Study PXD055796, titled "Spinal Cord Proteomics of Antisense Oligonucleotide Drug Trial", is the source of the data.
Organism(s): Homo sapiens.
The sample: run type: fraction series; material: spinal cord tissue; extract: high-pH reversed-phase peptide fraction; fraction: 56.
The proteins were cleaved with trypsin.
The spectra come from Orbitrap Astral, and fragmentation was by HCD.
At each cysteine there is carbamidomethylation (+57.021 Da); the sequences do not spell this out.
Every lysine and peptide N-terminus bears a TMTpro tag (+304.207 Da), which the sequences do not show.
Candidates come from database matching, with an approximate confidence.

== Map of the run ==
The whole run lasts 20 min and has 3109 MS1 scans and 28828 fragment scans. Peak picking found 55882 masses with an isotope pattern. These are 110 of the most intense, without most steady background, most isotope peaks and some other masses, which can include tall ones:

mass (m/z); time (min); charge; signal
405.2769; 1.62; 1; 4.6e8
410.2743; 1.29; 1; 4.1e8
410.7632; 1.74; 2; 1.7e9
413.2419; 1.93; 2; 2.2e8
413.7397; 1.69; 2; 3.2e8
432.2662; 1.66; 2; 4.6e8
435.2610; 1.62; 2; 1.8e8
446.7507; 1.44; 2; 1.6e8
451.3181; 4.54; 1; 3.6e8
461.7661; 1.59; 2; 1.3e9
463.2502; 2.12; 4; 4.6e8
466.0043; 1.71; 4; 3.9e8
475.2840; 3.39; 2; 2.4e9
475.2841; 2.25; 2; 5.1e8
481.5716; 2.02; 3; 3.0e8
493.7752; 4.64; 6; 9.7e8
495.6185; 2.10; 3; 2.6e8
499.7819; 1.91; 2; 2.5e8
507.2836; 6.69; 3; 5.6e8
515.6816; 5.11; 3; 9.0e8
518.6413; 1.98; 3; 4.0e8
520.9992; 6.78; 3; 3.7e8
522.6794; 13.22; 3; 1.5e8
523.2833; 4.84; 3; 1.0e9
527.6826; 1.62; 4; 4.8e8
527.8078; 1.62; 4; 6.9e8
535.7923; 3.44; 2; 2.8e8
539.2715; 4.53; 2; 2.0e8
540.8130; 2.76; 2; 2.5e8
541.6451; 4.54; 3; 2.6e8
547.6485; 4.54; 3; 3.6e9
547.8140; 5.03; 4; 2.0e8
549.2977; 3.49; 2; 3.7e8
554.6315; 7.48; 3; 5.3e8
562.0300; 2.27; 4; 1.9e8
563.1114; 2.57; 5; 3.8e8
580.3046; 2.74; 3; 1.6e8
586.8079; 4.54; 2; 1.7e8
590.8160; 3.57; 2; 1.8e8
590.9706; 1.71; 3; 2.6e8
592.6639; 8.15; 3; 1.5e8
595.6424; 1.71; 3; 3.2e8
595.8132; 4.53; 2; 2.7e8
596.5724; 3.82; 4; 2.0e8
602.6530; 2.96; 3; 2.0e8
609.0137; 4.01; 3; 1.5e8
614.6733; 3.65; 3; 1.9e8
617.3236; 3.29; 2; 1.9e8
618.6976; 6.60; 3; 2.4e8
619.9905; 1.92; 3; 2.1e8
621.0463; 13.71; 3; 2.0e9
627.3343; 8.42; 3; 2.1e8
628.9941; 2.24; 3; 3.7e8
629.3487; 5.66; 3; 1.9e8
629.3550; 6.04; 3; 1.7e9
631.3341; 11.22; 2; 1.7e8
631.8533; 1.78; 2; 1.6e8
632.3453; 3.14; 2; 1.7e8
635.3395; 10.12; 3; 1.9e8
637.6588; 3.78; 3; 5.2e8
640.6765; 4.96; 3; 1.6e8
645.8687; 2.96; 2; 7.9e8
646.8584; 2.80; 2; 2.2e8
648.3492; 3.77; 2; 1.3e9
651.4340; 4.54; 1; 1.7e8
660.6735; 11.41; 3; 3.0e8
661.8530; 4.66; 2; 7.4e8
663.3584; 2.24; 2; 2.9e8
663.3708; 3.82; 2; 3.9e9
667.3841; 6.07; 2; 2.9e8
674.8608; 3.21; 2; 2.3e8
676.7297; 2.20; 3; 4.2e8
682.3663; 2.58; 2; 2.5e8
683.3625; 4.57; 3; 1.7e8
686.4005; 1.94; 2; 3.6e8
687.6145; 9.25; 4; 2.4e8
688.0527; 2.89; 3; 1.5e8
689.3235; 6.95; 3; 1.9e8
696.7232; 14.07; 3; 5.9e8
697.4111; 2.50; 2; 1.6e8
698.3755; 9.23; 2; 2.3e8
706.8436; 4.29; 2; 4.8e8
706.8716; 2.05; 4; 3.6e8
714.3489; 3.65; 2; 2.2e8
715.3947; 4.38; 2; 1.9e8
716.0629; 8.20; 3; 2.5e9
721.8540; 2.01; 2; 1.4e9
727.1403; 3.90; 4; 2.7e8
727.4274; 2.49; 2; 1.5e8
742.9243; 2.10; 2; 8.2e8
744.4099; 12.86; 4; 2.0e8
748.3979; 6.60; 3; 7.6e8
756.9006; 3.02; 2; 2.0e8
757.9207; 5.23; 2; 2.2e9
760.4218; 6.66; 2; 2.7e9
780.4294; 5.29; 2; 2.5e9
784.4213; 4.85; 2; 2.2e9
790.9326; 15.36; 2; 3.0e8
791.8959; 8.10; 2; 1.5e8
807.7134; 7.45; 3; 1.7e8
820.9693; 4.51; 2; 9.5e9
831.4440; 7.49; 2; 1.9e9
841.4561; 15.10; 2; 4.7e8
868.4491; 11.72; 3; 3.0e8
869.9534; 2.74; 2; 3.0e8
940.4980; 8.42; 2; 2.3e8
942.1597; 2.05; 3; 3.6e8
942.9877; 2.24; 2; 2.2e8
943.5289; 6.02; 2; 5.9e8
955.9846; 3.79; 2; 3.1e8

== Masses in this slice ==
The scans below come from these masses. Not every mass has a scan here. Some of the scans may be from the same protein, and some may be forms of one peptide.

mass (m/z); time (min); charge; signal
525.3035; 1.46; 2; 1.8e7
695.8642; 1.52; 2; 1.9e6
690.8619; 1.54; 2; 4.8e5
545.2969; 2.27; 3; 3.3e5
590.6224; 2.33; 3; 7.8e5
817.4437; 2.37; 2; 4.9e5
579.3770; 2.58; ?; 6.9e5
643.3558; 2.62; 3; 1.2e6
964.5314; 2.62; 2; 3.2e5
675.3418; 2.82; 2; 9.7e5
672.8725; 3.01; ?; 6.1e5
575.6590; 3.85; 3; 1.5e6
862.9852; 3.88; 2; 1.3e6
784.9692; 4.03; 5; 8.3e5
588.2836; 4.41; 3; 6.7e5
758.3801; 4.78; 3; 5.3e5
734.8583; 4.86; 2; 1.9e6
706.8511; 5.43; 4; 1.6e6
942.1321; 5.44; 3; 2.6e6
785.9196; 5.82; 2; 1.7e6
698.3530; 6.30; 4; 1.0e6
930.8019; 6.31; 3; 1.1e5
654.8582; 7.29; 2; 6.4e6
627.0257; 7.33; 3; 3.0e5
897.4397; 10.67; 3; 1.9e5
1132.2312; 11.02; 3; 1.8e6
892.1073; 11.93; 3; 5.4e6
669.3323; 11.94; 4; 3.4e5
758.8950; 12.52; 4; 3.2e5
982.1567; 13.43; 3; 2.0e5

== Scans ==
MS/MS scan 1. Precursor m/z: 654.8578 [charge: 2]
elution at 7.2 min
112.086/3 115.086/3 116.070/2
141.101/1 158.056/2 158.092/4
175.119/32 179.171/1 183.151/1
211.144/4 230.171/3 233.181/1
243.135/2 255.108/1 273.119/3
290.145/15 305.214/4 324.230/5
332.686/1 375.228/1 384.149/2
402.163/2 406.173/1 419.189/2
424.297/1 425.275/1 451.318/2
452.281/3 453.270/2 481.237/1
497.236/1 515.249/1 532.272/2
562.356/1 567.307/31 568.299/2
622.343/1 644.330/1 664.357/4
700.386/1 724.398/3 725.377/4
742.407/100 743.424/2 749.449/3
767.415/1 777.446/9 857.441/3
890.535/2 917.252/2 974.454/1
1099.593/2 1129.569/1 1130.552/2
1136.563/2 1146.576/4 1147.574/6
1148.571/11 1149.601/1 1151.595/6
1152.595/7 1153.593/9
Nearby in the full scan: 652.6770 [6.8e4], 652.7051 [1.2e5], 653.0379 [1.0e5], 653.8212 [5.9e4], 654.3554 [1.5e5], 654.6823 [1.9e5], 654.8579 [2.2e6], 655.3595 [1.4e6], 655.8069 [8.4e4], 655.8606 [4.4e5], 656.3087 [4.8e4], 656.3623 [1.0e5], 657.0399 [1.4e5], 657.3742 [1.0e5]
Candidate: FDPIIEDR
P(correct): 0.99
Source protein: Creatine kinase B-type (CKB, P12277)
Interpreted peaks: Imm-R-17 at 112.09, y1-17 at 158.09, y1 at 175.12, internal PI-28 at 183.15, internal PI at 211.14, internal IE at 243.14, y2-17 at 273.12, y2 at 290.15, intact tag at 305.21, y3-17 at 402.16, y3 at 419.19, b1 at 452.28, internal PIIE at 453.27, y4-17 at 515.25, y4 at 532.27, b2 at 567.31, internal PIIED at 568.30, b3 at 664.36, y6-18 at 724.40, y6-17 at 725.38, y6 at 742.41, a4 at 749.45, b4 at 777.45, y7 at 857.44, b5 at 890.54

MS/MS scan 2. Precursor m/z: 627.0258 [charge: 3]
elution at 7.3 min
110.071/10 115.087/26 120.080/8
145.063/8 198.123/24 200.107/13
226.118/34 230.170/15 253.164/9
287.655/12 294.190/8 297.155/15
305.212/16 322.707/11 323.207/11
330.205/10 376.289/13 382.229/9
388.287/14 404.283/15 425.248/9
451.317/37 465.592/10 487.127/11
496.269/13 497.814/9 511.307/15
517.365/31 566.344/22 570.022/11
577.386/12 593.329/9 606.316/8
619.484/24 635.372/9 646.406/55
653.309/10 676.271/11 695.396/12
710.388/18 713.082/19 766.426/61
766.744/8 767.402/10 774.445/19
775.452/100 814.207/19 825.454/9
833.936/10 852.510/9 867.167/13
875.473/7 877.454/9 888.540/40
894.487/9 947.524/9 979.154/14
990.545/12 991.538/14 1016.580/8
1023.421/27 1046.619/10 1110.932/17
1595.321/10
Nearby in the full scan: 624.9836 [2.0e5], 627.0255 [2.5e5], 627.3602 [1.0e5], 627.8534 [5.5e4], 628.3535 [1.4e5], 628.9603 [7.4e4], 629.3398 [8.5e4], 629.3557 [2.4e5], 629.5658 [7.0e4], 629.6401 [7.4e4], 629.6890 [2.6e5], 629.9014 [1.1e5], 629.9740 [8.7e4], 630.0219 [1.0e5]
Candidate: VIEEIPQAEDK
P(correct): 0.99
Source protein: Tumor necrosis factor receptor superfamily member 21 (TNFRSF21, O75509)
Interpreted peaks: internal PQ-28 at 198.12, internal PQ at 226.12, internal PQA at 297.16, intact tag at 305.21, a1 at 376.29, b1 at 404.28, y1 at 451.32, y6^2+ at 496.27, b2 at 517.37, y2 at 566.34, b3 at 646.41, y3 at 695.40, y4 at 766.43, b4 at 775.45, y5-17 at 877.45, b5 at 888.54, y5 at 894.49, y6 at 991.54

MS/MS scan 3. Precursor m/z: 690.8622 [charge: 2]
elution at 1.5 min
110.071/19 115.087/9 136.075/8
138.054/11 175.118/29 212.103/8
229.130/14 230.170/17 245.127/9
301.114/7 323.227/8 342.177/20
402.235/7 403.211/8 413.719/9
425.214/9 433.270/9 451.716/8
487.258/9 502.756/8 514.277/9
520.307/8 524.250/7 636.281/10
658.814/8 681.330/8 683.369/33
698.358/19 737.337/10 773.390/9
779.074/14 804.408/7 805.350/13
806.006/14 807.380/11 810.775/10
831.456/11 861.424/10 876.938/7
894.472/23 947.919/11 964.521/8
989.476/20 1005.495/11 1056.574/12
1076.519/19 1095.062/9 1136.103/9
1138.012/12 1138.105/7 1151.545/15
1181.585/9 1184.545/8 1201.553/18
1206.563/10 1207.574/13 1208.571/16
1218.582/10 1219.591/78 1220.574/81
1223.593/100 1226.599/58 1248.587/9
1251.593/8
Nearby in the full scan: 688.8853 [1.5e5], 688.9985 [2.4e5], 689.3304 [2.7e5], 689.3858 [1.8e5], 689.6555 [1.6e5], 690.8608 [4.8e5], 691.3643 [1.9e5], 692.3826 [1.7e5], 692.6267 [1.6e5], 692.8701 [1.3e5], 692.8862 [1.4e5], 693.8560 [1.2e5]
Candidate: SQYPNQPSR
P(correct): 0.99
Source protein: COUP transcription factor 1 (NR2F1, P10589)
Interpreted peaks: Imm-Y at 136.08, y1 at 175.12, y2-17 at 245.13, y3-17 at 342.18, y4 at 487.26, b2 at 520.31, internal PNQPS at 524.25, y6-17 at 681.33, b3 at 683.37, y6 at 698.36, y7 at 861.42, b5 at 894.47, y8 at 989.48, b6-17 at 1005.50

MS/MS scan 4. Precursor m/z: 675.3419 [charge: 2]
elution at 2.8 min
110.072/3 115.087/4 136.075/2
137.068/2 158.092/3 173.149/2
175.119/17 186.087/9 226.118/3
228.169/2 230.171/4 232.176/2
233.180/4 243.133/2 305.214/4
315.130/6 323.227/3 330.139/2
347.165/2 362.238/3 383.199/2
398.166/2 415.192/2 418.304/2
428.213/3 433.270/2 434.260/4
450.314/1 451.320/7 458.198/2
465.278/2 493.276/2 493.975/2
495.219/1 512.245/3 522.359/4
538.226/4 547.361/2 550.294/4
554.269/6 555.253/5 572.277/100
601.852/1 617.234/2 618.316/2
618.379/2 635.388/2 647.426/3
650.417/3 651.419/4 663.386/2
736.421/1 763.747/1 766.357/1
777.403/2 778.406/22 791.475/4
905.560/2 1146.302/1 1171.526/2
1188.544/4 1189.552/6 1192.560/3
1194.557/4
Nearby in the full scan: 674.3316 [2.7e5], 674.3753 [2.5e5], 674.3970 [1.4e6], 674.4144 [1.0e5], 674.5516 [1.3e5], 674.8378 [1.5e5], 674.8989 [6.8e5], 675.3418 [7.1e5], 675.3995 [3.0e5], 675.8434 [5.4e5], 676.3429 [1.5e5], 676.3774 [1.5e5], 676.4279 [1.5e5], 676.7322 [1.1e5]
Candidate: GMGLDPQGDR
P(correct): 0.99
Source protein: DENN domain-containing protein 11 (DENND11, A4D1U4)
Interpreted peaks: y1-17 at 158.09, y1 at 175.12, internal QG at 186.09, internal PQ at 226.12, intact tag at 305.21, y3-17 at 330.14, y3 at 347.17, b1 at 362.24, internal DPQG at 398.17, y4-17 at 458.20, a2 at 465.28, b2 at 493.28, b3 at 550.29, y5-18 at 554.27, y5-17 at 555.25, y5 at 572.28, a4 at 635.39, b4 at 663.39, b5 at 778.41

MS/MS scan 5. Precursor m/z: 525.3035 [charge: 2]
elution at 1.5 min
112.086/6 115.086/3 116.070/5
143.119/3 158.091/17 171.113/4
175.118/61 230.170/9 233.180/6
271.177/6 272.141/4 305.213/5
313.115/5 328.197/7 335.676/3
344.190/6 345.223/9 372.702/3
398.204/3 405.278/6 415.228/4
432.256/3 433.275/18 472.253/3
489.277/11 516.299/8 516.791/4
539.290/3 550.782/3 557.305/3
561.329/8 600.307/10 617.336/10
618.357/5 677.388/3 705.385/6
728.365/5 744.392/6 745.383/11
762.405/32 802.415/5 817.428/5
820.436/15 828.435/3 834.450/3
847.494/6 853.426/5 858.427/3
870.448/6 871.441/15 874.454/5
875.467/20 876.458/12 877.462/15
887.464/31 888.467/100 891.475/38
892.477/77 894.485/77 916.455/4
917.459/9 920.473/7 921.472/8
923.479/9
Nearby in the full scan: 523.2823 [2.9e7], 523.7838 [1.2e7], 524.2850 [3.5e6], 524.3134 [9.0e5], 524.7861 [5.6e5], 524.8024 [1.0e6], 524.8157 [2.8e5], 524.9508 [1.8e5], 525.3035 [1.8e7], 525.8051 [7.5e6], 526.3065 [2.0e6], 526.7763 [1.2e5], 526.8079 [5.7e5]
Candidate: QQGSGLR
P(correct): 0.99
Source protein: Protein phosphatase 1F (PPM1F, P49593)
Interpreted peaks: Imm-R-17 at 112.09, y1-17 at 158.09, y1 at 175.12, y2-17 at 271.18, intact tag at 305.21, y3-17 at 328.20, y3 at 345.22, a1 at 405.28, y4-17 at 415.23, y4 at 432.26, b1 at 433.28, y5-17 at 472.25, y5 at 489.28, parent-18^2+ at 516.30, parent-17^2+ at 516.79, b2 at 561.33, y6-17 at 600.31, y6 at 617.34, b3 at 618.36, a4 at 677.39, b4 at 705.39, b5-18 at 744.39, b5-17 at 745.38, b5 at 762.41

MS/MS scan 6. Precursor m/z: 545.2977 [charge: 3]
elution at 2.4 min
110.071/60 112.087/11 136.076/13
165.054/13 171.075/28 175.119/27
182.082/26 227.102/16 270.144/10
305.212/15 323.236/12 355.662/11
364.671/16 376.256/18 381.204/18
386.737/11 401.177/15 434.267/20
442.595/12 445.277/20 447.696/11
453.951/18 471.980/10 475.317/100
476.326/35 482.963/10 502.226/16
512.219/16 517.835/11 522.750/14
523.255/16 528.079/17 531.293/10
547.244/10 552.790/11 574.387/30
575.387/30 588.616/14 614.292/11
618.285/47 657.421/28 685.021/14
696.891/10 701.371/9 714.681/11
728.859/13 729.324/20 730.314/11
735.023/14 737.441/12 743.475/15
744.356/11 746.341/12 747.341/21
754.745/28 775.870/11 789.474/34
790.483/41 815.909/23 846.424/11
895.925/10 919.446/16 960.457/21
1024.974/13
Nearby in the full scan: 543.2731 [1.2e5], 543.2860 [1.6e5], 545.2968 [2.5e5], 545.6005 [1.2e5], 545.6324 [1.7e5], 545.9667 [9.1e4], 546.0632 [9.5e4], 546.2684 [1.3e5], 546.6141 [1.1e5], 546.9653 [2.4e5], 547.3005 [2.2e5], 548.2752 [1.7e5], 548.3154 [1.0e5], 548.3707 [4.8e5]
Candidate: AVVTNVQAENER
P(correct): 0.99
Source protein: Protein bicaudal D homolog 1 (BICD1, Q96G01)
Interpreted peaks: Imm-R-17 at 112.09, y1 at 175.12, intact tag at 305.21, y6-18^2+ at 364.67, b1 at 376.26, y3-17 at 401.18, b2 at 475.32, y4 at 547.24, b3 at 574.39, y5 at 618.29, b4-18 at 657.42, y6-17 at 729.32, y6 at 746.34, b5 at 789.47

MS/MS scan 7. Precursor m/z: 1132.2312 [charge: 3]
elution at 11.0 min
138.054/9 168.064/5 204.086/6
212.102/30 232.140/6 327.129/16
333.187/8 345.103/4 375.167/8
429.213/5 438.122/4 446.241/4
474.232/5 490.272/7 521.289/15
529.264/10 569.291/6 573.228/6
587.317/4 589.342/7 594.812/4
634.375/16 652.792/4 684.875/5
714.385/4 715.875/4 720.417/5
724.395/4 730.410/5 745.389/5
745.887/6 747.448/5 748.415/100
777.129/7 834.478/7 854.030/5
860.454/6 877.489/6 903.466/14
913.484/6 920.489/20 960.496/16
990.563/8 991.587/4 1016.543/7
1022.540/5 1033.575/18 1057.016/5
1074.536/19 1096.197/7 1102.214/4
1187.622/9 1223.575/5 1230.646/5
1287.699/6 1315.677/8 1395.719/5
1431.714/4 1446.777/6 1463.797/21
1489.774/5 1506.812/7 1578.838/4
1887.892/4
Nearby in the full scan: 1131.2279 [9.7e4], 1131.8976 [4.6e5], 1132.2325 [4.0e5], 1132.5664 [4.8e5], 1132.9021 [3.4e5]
Candidate: TDLNPDNLQGGDDLDPN[Deamidated]YVLSSRVRTGR picked at isotope +2
P(correct): 0.70
Close rivals: TDLNPDNLQGGDDLDPNYVLSSRVRTGR picked at isotope +3, 0.20
Source protein: Creatine kinase B-type (CKB, P12277)
Interpreted peaks for the first candidate: y2 at 232.14, internal NPD at 327.13, y3 at 333.19, internal GGDD at 345.10, b2 at 521.29, b3 at 634.38, a4 at 720.42, b4-18 at 730.41, b4 at 748.42, b6 at 960.50, b7 at 1074.54, b8 at 1187.62, b9 at 1315.68, b15 at 1887.89

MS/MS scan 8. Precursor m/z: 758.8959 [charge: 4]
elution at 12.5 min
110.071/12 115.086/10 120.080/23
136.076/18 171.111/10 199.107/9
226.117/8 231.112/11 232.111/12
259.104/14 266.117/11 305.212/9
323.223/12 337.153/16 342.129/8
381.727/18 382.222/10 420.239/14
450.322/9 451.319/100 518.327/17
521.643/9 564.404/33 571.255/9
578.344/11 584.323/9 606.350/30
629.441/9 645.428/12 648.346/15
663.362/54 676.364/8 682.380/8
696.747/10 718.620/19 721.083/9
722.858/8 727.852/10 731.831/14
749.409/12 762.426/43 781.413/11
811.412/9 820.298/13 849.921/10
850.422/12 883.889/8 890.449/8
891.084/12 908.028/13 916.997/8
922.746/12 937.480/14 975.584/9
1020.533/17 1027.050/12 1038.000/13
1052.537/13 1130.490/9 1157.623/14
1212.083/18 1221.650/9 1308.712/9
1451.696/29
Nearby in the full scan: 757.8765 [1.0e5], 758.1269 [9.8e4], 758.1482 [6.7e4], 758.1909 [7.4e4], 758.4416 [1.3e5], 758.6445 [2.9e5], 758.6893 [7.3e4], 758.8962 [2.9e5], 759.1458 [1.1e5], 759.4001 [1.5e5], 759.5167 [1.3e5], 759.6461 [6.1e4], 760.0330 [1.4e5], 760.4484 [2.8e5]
Candidate: DSVGVSGNLSLPTTEEFEDDAIK picked at isotope +1
P(correct): 0.90
Source protein: Caspase-1 (CASP1, P29466)
Interpreted peaks: Imm-F at 120.08, internal SGN at 259.10, intact tag at 305.21, b1 at 420.24, y1 at 451.32, y2 at 564.40, a3 at 578.34, b3 at 606.35, b4 at 663.36, b5 at 762.43, y12^2+ at 849.92, y12^2+ isotope at 850.42, b8 at 1020.53

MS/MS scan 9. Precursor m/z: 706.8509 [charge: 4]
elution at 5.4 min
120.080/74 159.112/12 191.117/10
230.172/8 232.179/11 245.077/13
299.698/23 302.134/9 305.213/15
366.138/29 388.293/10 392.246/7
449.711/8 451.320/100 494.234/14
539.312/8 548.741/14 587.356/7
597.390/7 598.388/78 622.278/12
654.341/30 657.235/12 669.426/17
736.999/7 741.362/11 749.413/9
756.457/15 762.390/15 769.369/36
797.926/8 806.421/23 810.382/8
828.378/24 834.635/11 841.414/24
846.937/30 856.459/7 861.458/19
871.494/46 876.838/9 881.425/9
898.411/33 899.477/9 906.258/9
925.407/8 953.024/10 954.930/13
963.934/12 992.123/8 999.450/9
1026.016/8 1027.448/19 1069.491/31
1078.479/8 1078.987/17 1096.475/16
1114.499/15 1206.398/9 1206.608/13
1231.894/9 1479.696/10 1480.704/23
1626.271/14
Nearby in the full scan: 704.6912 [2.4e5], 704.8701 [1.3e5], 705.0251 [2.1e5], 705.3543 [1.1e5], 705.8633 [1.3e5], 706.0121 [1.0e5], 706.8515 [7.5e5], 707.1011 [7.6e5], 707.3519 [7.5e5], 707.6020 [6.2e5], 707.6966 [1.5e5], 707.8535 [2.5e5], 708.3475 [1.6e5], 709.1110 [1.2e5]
Candidate: SFDDEESVDGNRPSSAASAFK
P(correct): 0.99
Source protein: CLIP-associating protein 2 (CLASP2, O75122)
Interpreted peaks: Imm-F at 120.08, internal DE at 245.08, y2^2+ at 299.70, internal SVD at 302.13, intact tag at 305.21, b1 at 392.25, y1 at 451.32, b2 at 539.31, y2 at 598.39, b3 at 654.34, y3 at 669.43, y4 at 756.46, b4 at 769.37, y13^2+ at 806.42, b12^2+ at 828.38, b5 at 898.41, y15^2+ at 899.48, b15-18^2+ at 954.93, b15^2+ at 963.93, b16^2+ at 999.45, b6 at 1027.45, b18-18^2+ at 1069.49, b18^2+ at 1078.48, b18^2+ isotope at 1078.99, b7-18 at 1096.48, b7 at 1114.50

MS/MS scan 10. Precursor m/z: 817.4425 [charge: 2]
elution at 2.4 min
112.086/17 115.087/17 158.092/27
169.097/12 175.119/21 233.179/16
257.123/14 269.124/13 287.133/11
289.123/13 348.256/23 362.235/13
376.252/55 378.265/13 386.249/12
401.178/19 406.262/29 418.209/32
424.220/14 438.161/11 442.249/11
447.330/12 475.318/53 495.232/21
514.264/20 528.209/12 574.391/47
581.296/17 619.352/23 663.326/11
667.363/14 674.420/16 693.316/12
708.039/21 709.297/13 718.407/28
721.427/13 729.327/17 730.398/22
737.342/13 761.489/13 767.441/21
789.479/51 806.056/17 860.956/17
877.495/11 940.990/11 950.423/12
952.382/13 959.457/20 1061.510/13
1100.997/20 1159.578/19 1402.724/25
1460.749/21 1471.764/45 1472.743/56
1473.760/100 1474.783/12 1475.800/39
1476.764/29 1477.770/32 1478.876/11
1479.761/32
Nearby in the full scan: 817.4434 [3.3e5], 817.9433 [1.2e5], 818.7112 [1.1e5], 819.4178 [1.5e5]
Same neutral mass as scan 6, in a different charge state and at about the same time. Recurring here: that scan's b1, b2, b3, b5 and y1.
Candidate: AVVTNVQAENER
P(correct): 0.99
Source protein: Protein bicaudal D homolog 1 (BICD1, Q96G01)
Interpreted peaks: Imm-R-17 at 112.09, y1-17 at 158.09, y1 at 175.12, y2-17 at 287.13, a1 at 348.26, b1 at 376.25, y3-17 at 401.18, y3 at 418.21, a2 at 447.33, b2 at 475.32, b3 at 574.39, y6-17 at 729.33, a5 at 761.49, b5 at 789.48, y8 at 959.46, y10 at 1159.58

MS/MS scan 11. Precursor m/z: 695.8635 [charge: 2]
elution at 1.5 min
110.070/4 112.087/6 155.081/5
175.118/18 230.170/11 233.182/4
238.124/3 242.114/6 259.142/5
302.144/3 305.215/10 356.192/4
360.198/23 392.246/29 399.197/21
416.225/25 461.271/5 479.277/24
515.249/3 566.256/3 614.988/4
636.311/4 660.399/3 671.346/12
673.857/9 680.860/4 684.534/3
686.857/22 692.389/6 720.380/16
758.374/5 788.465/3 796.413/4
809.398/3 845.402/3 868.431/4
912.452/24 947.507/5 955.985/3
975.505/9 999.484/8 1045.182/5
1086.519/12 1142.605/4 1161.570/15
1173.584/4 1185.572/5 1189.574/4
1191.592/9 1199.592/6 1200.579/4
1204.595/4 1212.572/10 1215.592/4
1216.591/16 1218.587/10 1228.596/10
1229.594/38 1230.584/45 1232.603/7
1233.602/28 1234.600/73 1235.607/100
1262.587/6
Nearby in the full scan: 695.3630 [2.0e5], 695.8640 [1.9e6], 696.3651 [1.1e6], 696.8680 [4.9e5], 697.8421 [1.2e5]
Candidate: SSPGSPGTPGSR
P(correct): 0.99
Source protein: Microtubule-associated protein tau (MAPT, P10636)
Interpreted peaks: Imm-R-17 at 112.09, y1 at 175.12, internal SPG at 242.11, y3-17 at 302.14, intact tag at 305.22, b1 at 392.25, y4-17 at 399.20, y4 at 416.23, b2-18 at 461.27, b2 at 479.28, y7 at 671.35, parent-18^2+ at 686.86, a5 at 692.39, b5 at 720.38, y8 at 758.37, y10 at 912.45, a8 at 947.51, b8 at 975.51, y11 at 999.48

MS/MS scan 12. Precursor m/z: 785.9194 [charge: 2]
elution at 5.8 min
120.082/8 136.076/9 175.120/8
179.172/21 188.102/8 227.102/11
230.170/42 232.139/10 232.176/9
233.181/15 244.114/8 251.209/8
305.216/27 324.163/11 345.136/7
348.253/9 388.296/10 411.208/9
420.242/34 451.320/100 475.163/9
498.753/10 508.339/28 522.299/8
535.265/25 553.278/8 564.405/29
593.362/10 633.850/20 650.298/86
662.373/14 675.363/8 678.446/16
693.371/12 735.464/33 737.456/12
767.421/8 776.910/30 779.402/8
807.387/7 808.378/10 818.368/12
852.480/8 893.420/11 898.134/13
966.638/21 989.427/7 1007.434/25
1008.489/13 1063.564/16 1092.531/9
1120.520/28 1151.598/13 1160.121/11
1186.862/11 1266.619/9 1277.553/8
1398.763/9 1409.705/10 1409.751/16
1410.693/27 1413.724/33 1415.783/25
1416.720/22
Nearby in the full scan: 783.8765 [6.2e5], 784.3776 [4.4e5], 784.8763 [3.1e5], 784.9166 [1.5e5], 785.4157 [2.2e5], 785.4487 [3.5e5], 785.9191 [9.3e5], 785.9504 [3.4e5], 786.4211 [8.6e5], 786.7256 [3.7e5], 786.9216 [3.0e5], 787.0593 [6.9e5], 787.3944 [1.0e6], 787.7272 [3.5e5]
Candidate: DDDWGNIK
P(correct): 0.99
Source protein: Ubiquitin carboxyl-terminal hydrolase 14 (USP14, P54578)
Interpreted peaks: intact tag at 305.22, b1 at 420.24, y1 at 451.32, b2 at 535.27, y2 at 564.41, b3 at 650.30, y3 at 678.45, y4 at 735.46, parent-18^2+ at 776.91, b4-18 at 818.37, b6-18 at 989.43, b6 at 1007.43, a7 at 1092.53, b7 at 1120.52, y7 at 1151.60

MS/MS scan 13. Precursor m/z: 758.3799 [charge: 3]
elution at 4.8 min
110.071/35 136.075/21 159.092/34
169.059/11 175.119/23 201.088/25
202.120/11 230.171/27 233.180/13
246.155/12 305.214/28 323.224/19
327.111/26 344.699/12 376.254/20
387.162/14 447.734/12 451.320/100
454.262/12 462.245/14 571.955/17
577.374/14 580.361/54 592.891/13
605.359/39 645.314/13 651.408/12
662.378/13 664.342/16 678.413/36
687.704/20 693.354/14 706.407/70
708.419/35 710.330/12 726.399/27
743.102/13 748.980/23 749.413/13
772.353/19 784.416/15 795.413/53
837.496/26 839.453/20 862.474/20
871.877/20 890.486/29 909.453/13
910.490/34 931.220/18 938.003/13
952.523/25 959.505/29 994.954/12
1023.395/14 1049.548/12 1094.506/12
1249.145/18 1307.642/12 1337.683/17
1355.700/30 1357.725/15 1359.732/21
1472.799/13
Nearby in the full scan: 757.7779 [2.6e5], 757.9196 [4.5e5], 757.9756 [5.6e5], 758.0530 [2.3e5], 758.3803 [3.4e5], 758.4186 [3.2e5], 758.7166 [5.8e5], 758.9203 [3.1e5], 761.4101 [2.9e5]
Candidate: ATQTPSCWAEEGAEK
P(correct): 0.99
Source protein: Glucocorticoid-induced transcript 1 protein (GLCCI1, Q86VQ1)
Interpreted peaks: Imm-W at 159.09, intact tag at 305.21, b1 at 376.25, y1 at 451.32, a3 at 577.37, y2 at 580.36, b3 at 605.36, y3 at 651.41, a4 at 678.41, b4 at 706.41, y4 at 708.42, b6 at 890.49, b9 at 1307.64

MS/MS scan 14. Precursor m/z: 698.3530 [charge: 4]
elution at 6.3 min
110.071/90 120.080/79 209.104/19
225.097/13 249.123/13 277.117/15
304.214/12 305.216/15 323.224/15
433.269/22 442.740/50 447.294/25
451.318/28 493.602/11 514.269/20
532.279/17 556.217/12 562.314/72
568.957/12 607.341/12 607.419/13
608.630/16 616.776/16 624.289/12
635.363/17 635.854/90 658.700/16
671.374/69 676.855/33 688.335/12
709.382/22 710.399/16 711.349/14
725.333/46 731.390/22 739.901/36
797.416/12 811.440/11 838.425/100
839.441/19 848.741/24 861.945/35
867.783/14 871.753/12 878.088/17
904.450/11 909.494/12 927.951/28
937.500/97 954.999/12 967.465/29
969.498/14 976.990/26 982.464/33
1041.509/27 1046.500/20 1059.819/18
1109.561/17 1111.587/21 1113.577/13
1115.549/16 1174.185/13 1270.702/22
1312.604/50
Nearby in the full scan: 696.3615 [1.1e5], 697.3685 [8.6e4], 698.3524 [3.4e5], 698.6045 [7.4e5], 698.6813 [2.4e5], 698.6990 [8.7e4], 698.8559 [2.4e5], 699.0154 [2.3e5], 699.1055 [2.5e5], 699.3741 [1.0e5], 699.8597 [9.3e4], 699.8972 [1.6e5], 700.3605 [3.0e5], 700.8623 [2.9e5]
Candidate: QEFEVMEDHAGTYGLGDRK
P(correct): 0.99
Source protein: Microtubule-associated protein tau (MAPT, P10636)
Interpreted peaks: Imm-H at 110.07, Imm-F at 120.08, internal HA at 209.10, internal EF-28 at 249.12, internal EF at 277.12, y2^2+ at 304.21, b1 at 433.27, y1 at 451.32, y11^3+ at 493.60, b2 at 562.31, y8^2+ at 607.34, y2 at 607.42, y9^2+ at 635.85, y10^2+ at 671.37, b3 at 709.38, b9^2+ at 725.33, y11-17^2+ at 731.39, y11^2+ at 739.90, y12^2+ at 797.42, b4 at 838.43, y13^2+ at 861.95, a5 at 909.49, b5 at 937.50, y15^2+ at 976.99, y16^2+ at 1041.51, y9 at 1270.70, b8 at 1312.60

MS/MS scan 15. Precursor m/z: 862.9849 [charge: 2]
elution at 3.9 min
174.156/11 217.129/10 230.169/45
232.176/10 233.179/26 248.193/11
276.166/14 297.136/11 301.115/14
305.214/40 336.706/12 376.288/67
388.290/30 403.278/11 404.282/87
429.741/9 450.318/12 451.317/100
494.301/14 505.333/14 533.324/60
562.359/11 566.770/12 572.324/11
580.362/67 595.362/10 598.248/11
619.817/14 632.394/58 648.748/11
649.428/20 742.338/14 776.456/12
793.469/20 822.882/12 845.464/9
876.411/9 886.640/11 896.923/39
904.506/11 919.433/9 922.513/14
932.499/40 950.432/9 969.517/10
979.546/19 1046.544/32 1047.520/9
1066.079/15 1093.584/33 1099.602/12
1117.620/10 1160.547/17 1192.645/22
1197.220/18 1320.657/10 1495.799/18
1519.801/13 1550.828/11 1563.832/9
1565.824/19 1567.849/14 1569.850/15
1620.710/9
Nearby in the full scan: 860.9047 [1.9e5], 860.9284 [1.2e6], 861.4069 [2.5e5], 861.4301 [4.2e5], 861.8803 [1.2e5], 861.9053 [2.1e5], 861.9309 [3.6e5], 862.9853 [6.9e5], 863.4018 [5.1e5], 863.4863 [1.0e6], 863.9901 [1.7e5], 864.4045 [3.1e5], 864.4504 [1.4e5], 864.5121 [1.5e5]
Candidate: VEVNGENVEK
P(correct): 0.99
Source protein: Na(+)/H(+) exchange regulatory cofactor NHE-RF1 (NHERF1, O14745)
Interpreted peaks: internal NGE at 301.12, intact tag at 305.21, a1 at 376.29, b1 at 404.28, y1 at 451.32, a2 at 505.33, b2 at 533.32, y2 at 580.36, b3 at 632.39, y4 at 793.47, y5-18 at 904.51, y5 at 922.51, b6 at 932.50, y6 at 979.55, b7 at 1046.54, y7 at 1093.58, y8 at 1192.65

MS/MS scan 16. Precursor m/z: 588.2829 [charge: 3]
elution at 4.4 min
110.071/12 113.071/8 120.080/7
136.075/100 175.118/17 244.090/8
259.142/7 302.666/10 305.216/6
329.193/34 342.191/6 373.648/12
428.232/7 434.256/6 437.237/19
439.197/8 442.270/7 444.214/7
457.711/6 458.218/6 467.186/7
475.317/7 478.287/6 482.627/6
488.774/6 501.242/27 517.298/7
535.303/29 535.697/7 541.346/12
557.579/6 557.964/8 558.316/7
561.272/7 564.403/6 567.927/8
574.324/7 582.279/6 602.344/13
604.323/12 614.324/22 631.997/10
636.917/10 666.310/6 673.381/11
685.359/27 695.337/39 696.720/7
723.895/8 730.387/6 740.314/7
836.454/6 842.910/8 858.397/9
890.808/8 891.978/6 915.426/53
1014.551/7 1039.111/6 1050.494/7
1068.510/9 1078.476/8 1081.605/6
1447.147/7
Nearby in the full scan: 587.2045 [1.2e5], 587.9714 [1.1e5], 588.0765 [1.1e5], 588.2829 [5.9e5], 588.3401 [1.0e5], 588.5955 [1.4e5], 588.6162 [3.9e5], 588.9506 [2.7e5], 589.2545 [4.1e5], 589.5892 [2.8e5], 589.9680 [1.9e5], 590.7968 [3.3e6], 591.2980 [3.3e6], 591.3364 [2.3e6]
Candidate: TECYGYALGDAT[Dehydrated]R
P(correct): 0.75
Close rivals: TECYGYALGD[Dehydrated]ATR, 0.10
Source protein: Serine/threonine-protein phosphatase 5 (PPP5C, P53041)
Interpreted peaks for the first candidate: Imm-Y at 136.08, y1 at 175.12, internal GDA at 244.09, intact tag at 305.22, y3 at 329.19, y4 at 444.21, y5 at 501.24, b2-18 at 517.30, b2 at 535.30, parent-18^3+ at 582.28, y6 at 614.32, y7 at 685.36, b3 at 695.34, b4 at 858.40, b5 at 915.43, y10-18 at 1050.49, y10 at 1068.51, b6 at 1078.48

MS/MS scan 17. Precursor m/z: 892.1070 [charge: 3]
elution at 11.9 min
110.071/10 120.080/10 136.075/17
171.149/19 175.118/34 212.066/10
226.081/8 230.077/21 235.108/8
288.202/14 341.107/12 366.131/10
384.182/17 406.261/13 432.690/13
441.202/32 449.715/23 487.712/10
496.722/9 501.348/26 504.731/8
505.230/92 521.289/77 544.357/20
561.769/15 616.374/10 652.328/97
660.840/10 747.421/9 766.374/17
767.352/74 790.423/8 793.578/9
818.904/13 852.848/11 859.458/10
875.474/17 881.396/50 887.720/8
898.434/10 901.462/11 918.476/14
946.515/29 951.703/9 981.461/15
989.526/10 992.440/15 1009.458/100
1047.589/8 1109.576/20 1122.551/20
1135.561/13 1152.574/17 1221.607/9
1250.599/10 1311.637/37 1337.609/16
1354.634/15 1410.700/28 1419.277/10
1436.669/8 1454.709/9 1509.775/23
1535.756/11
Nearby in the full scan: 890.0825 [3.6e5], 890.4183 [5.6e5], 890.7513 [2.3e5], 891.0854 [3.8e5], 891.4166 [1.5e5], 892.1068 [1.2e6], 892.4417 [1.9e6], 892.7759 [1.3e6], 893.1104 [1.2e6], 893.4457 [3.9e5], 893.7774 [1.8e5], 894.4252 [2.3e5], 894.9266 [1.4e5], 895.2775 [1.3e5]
Candidate: TDMDNQIVVSDYAQMDR[Deamidated]VLR
P(correct): 0.90
Source protein: T-complex protein 1 subunit delta (CCT4, P50991)
Interpreted peaks: Imm-Y at 136.08, y1 at 175.12, internal DN at 230.08, internal YA at 235.11, y2 at 288.20, internal SDY at 366.13, b1 at 406.26, b2 at 521.29, y4 at 544.36, b3 at 652.33, b4 at 767.35, y6 at 790.42, b5 at 881.40, y7-17 at 901.46, y7 at 918.48, a6 at 981.46, y8 at 989.53, b6-17 at 992.44, b6 at 1009.46, b7 at 1122.55, y9-17 at 1135.56, y9 at 1152.57, b8 at 1221.61, b19^2+ at 1250.60, y11-17 at 1337.61, y11 at 1354.63, y12-17 at 1436.67, y13-17 at 1535.76

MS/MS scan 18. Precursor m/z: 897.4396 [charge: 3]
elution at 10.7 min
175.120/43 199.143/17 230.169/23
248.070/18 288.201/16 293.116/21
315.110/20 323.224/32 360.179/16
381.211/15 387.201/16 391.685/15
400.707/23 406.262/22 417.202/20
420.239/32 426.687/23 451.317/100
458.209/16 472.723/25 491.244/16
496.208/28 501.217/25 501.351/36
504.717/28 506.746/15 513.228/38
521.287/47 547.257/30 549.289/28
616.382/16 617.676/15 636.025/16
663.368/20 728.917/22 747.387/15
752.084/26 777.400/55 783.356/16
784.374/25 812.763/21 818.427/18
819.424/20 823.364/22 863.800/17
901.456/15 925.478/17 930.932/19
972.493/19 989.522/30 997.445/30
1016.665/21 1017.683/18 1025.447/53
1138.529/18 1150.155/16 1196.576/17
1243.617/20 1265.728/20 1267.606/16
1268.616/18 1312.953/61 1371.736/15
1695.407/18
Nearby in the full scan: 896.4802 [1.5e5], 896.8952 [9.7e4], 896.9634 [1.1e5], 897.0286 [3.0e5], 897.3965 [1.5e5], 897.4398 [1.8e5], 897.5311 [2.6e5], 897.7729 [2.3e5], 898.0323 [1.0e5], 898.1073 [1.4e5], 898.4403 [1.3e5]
Candidate: TDM[Oxidation]DNQIVVSDYAQMDR[Deamidated]VLR
P(correct): 0.35
Source protein: T-complex protein 1 subunit delta (CCT4, P50991), if the peptide is right
Interpreted peaks: y1 at 175.12, y2 at 288.20, y6-17^2+ at 387.20, b1 at 406.26, b2 at 521.29, b4 at 783.36, y7-17 at 901.46, y8-17 at 972.49, y8 at 989.52, b6 at 1025.45, b7 at 1138.53, y10 at 1267.61, y10 isotope at 1268.62

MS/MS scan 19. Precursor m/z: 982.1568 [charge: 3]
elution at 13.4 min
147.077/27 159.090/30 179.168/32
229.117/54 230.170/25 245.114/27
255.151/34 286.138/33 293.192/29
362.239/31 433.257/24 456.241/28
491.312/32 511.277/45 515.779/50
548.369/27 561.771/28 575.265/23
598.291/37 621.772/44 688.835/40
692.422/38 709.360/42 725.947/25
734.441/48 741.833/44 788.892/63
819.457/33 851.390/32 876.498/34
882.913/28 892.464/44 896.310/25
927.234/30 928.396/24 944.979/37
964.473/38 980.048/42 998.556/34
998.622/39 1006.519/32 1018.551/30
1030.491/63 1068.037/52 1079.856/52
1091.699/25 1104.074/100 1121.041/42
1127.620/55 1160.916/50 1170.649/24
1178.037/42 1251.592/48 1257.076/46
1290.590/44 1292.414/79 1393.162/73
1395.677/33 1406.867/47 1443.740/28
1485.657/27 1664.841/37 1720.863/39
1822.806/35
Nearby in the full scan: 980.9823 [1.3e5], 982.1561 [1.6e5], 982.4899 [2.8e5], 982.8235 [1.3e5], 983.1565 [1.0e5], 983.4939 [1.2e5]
Candidate: SVVDSLDIESMTIEDEYSGPK and a sodium ion in place of a proton (+21.982 Da), position not fixed by the fragments
P(correct): 0.40
Source protein: Serine/threonine-protein phosphatase 5 (PPP5C, P53041), if the peptide is right
Interpreted peaks: b2 at 491.31, y2 at 548.37, y4 at 692.42, y18^2+ at 1178.04

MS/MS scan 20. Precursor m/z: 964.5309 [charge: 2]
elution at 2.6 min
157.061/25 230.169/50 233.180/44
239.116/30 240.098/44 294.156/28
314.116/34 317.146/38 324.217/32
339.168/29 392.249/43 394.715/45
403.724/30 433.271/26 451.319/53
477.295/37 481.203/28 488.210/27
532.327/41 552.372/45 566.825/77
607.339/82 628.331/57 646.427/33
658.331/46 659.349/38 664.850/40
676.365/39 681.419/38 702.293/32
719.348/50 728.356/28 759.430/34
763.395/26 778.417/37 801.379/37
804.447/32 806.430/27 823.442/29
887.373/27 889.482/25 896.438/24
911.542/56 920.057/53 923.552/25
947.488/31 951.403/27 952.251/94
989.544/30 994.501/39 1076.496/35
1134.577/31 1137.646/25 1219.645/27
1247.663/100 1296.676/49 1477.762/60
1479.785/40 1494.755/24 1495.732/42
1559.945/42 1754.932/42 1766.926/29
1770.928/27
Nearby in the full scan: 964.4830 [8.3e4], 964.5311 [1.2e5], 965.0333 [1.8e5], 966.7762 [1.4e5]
Candidate: SSQAQAQELETK
P(correct): 0.99
Source protein: Equilibrative nucleoside transporter 2 (SLC29A2, Q14542)
Interpreted peaks: b1 at 392.25, y1 at 451.32, y2 at 552.37, b3 at 607.34, y3 at 681.42, b5 at 806.43, y5 at 923.55, b8 at 1134.58, b9 at 1247.66, b11 at 1477.76

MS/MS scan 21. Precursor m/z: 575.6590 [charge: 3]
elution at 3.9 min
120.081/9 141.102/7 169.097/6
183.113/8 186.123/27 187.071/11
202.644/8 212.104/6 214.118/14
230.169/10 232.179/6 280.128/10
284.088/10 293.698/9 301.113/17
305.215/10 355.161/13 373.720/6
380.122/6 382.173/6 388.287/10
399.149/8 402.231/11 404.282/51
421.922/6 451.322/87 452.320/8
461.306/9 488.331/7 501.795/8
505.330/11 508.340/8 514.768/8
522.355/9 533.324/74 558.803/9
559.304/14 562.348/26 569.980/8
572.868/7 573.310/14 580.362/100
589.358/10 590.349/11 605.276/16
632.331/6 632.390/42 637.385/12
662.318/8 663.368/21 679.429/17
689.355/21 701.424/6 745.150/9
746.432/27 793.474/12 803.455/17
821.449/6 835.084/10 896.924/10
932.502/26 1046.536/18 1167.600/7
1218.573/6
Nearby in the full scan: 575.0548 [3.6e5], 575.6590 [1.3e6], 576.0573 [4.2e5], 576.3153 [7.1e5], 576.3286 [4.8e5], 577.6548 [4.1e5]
Same neutral mass as scan 15, at another charge and at about the same time. Recurring here: scan 15's b1, b2, b3, b6, b7, y1, y2 and y4.
Candidate: VEVNGENVEK
P(correct): 0.99
Source protein: Na(+)/H(+) exchange regulatory cofactor NHE-RF1 (NHERF1, O14745)
Interpreted peaks: internal VN-28 at 186.12, internal GE at 187.07, internal VN at 214.12, internal NGE at 301.11, intact tag at 305.22, b1 at 404.28, y1 at 451.32, a2 at 505.33, b2 at 533.32, y2-18 at 562.35, parent-17^3+ at 569.98, y2 at 580.36, b3 at 632.39, y3 at 679.43, b4 at 746.43, y4 at 793.47, b5 at 803.46, b6 at 932.50, b7 at 1046.54

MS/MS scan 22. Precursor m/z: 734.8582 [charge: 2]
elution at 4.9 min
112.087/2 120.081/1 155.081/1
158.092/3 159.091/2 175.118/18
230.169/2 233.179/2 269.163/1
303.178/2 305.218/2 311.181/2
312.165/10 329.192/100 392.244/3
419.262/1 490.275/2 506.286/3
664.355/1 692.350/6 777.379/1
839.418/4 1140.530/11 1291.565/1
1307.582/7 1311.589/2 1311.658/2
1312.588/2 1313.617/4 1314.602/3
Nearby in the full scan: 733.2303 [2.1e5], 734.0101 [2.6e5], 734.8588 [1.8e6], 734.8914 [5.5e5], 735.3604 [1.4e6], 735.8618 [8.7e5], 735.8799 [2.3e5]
Candidate: SNGEFWDPGR
P(correct): 0.99
Source protein: CD109 antigen (CD109, Q6YHK3)
Interpreted peaks: Imm-R-17 at 112.09, Imm-F at 120.08, internal PG at 155.08, y1-17 at 158.09, Imm-W at 159.09, y1 at 175.12, y3-18 at 311.18, y3-17 at 312.17, y3 at 329.19, b1 at 392.24, b2 at 506.29, a4 at 664.36, b4 at 692.35, b5 at 839.42, b7 at 1140.53

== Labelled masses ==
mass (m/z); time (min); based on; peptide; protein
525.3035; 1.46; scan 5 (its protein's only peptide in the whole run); QQGSGLR; PPM1F (rests on one peptide)
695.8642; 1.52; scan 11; SSPGSPGTPGSR; MAPT
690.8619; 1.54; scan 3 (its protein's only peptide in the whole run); SQYPNQPSR; NR2F1 (rests on one peptide)
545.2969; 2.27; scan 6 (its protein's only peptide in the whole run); AVVTNVQAENER; BICD1 (rests on one peptide)
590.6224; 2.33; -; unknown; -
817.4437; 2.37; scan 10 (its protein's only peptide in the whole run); AVVTNVQAENER; BICD1 (rests on one peptide)
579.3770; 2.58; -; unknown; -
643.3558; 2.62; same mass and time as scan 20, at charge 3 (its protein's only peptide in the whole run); SSQAQAQELETK; SLC29A2 (rests on one peptide)
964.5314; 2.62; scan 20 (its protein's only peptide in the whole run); SSQAQAQELETK; SLC29A2 (rests on one peptide)
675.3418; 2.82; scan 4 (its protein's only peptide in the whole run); GMGLDPQGDR; DENND11 (rests on one peptide)
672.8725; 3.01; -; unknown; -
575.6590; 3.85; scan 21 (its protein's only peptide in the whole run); VEVNGENVEK; NHERF1 (rests on one peptide)
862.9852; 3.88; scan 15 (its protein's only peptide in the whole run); VEVNGENVEK; NHERF1 (rests on one peptide)
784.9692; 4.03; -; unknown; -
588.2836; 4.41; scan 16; TECYGYALGDAT[Dehydrated]R (site uncertain); PPP5C
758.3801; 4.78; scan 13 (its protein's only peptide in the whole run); ATQTPSCWAEEGAEK; GLCCI1 (rests on one peptide)
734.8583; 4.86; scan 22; SNGEFWDPGR; CD109
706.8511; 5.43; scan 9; SFDDEESVDGNRPSSAASAFK; CLASP2
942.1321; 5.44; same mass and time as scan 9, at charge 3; SFDDEESVDGNRPSSAASAFK; CLASP2
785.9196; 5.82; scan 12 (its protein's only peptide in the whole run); DDDWGNIK; USP14 (rests on one peptide)
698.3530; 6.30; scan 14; QEFEVMEDHAGTYGLGDRK; MAPT
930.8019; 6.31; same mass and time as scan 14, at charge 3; QEFEVMEDHAGTYGLGDRK; MAPT
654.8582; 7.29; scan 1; FDPIIEDR; CKB
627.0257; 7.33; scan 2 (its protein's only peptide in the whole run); VIEEIPQAEDK; TNFRSF21 (rests on one peptide)
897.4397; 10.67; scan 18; TDM[Oxidation]DNQIVVSDYAQMDR[Deamidated]VLR (only a guess); CCT4, if the peptide is right
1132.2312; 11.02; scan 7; TDLNPDNLQGGDDLDPN[Deamidated]YVLSSRVRTGR picked at isotope +2 (uncertain); CKB
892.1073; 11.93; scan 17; TDMDNQIVVSDYAQMDR[Deamidated]VLR; CCT4
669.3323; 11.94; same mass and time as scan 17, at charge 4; TDMDNQIVVSDYAQMDR[Deamidated]VLR; CCT4
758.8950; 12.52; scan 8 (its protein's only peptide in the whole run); DSVGVSGNLSLPTTEEFEDDAIK picked at isotope +1; CASP1 (rests on one peptide)
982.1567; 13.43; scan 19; SVVDSLDIESMTIEDEYSGPK plus a sodium ion in place of a proton (+21.982 Da), site not determined (only a guess); PPP5C, if the peptide is right

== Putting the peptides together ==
- Scans 1 and 7: 2 peptides of Creatine kinase B-type (CKB, P12277). These scans cover residues 89-96 and 108-135 of its 381 residues.
- Scans 11 and 14: 2 peptides of Microtubule-associated protein tau (MAPT, P10636). These scans cover residues 6-24 and 515-526 of its 758 residues.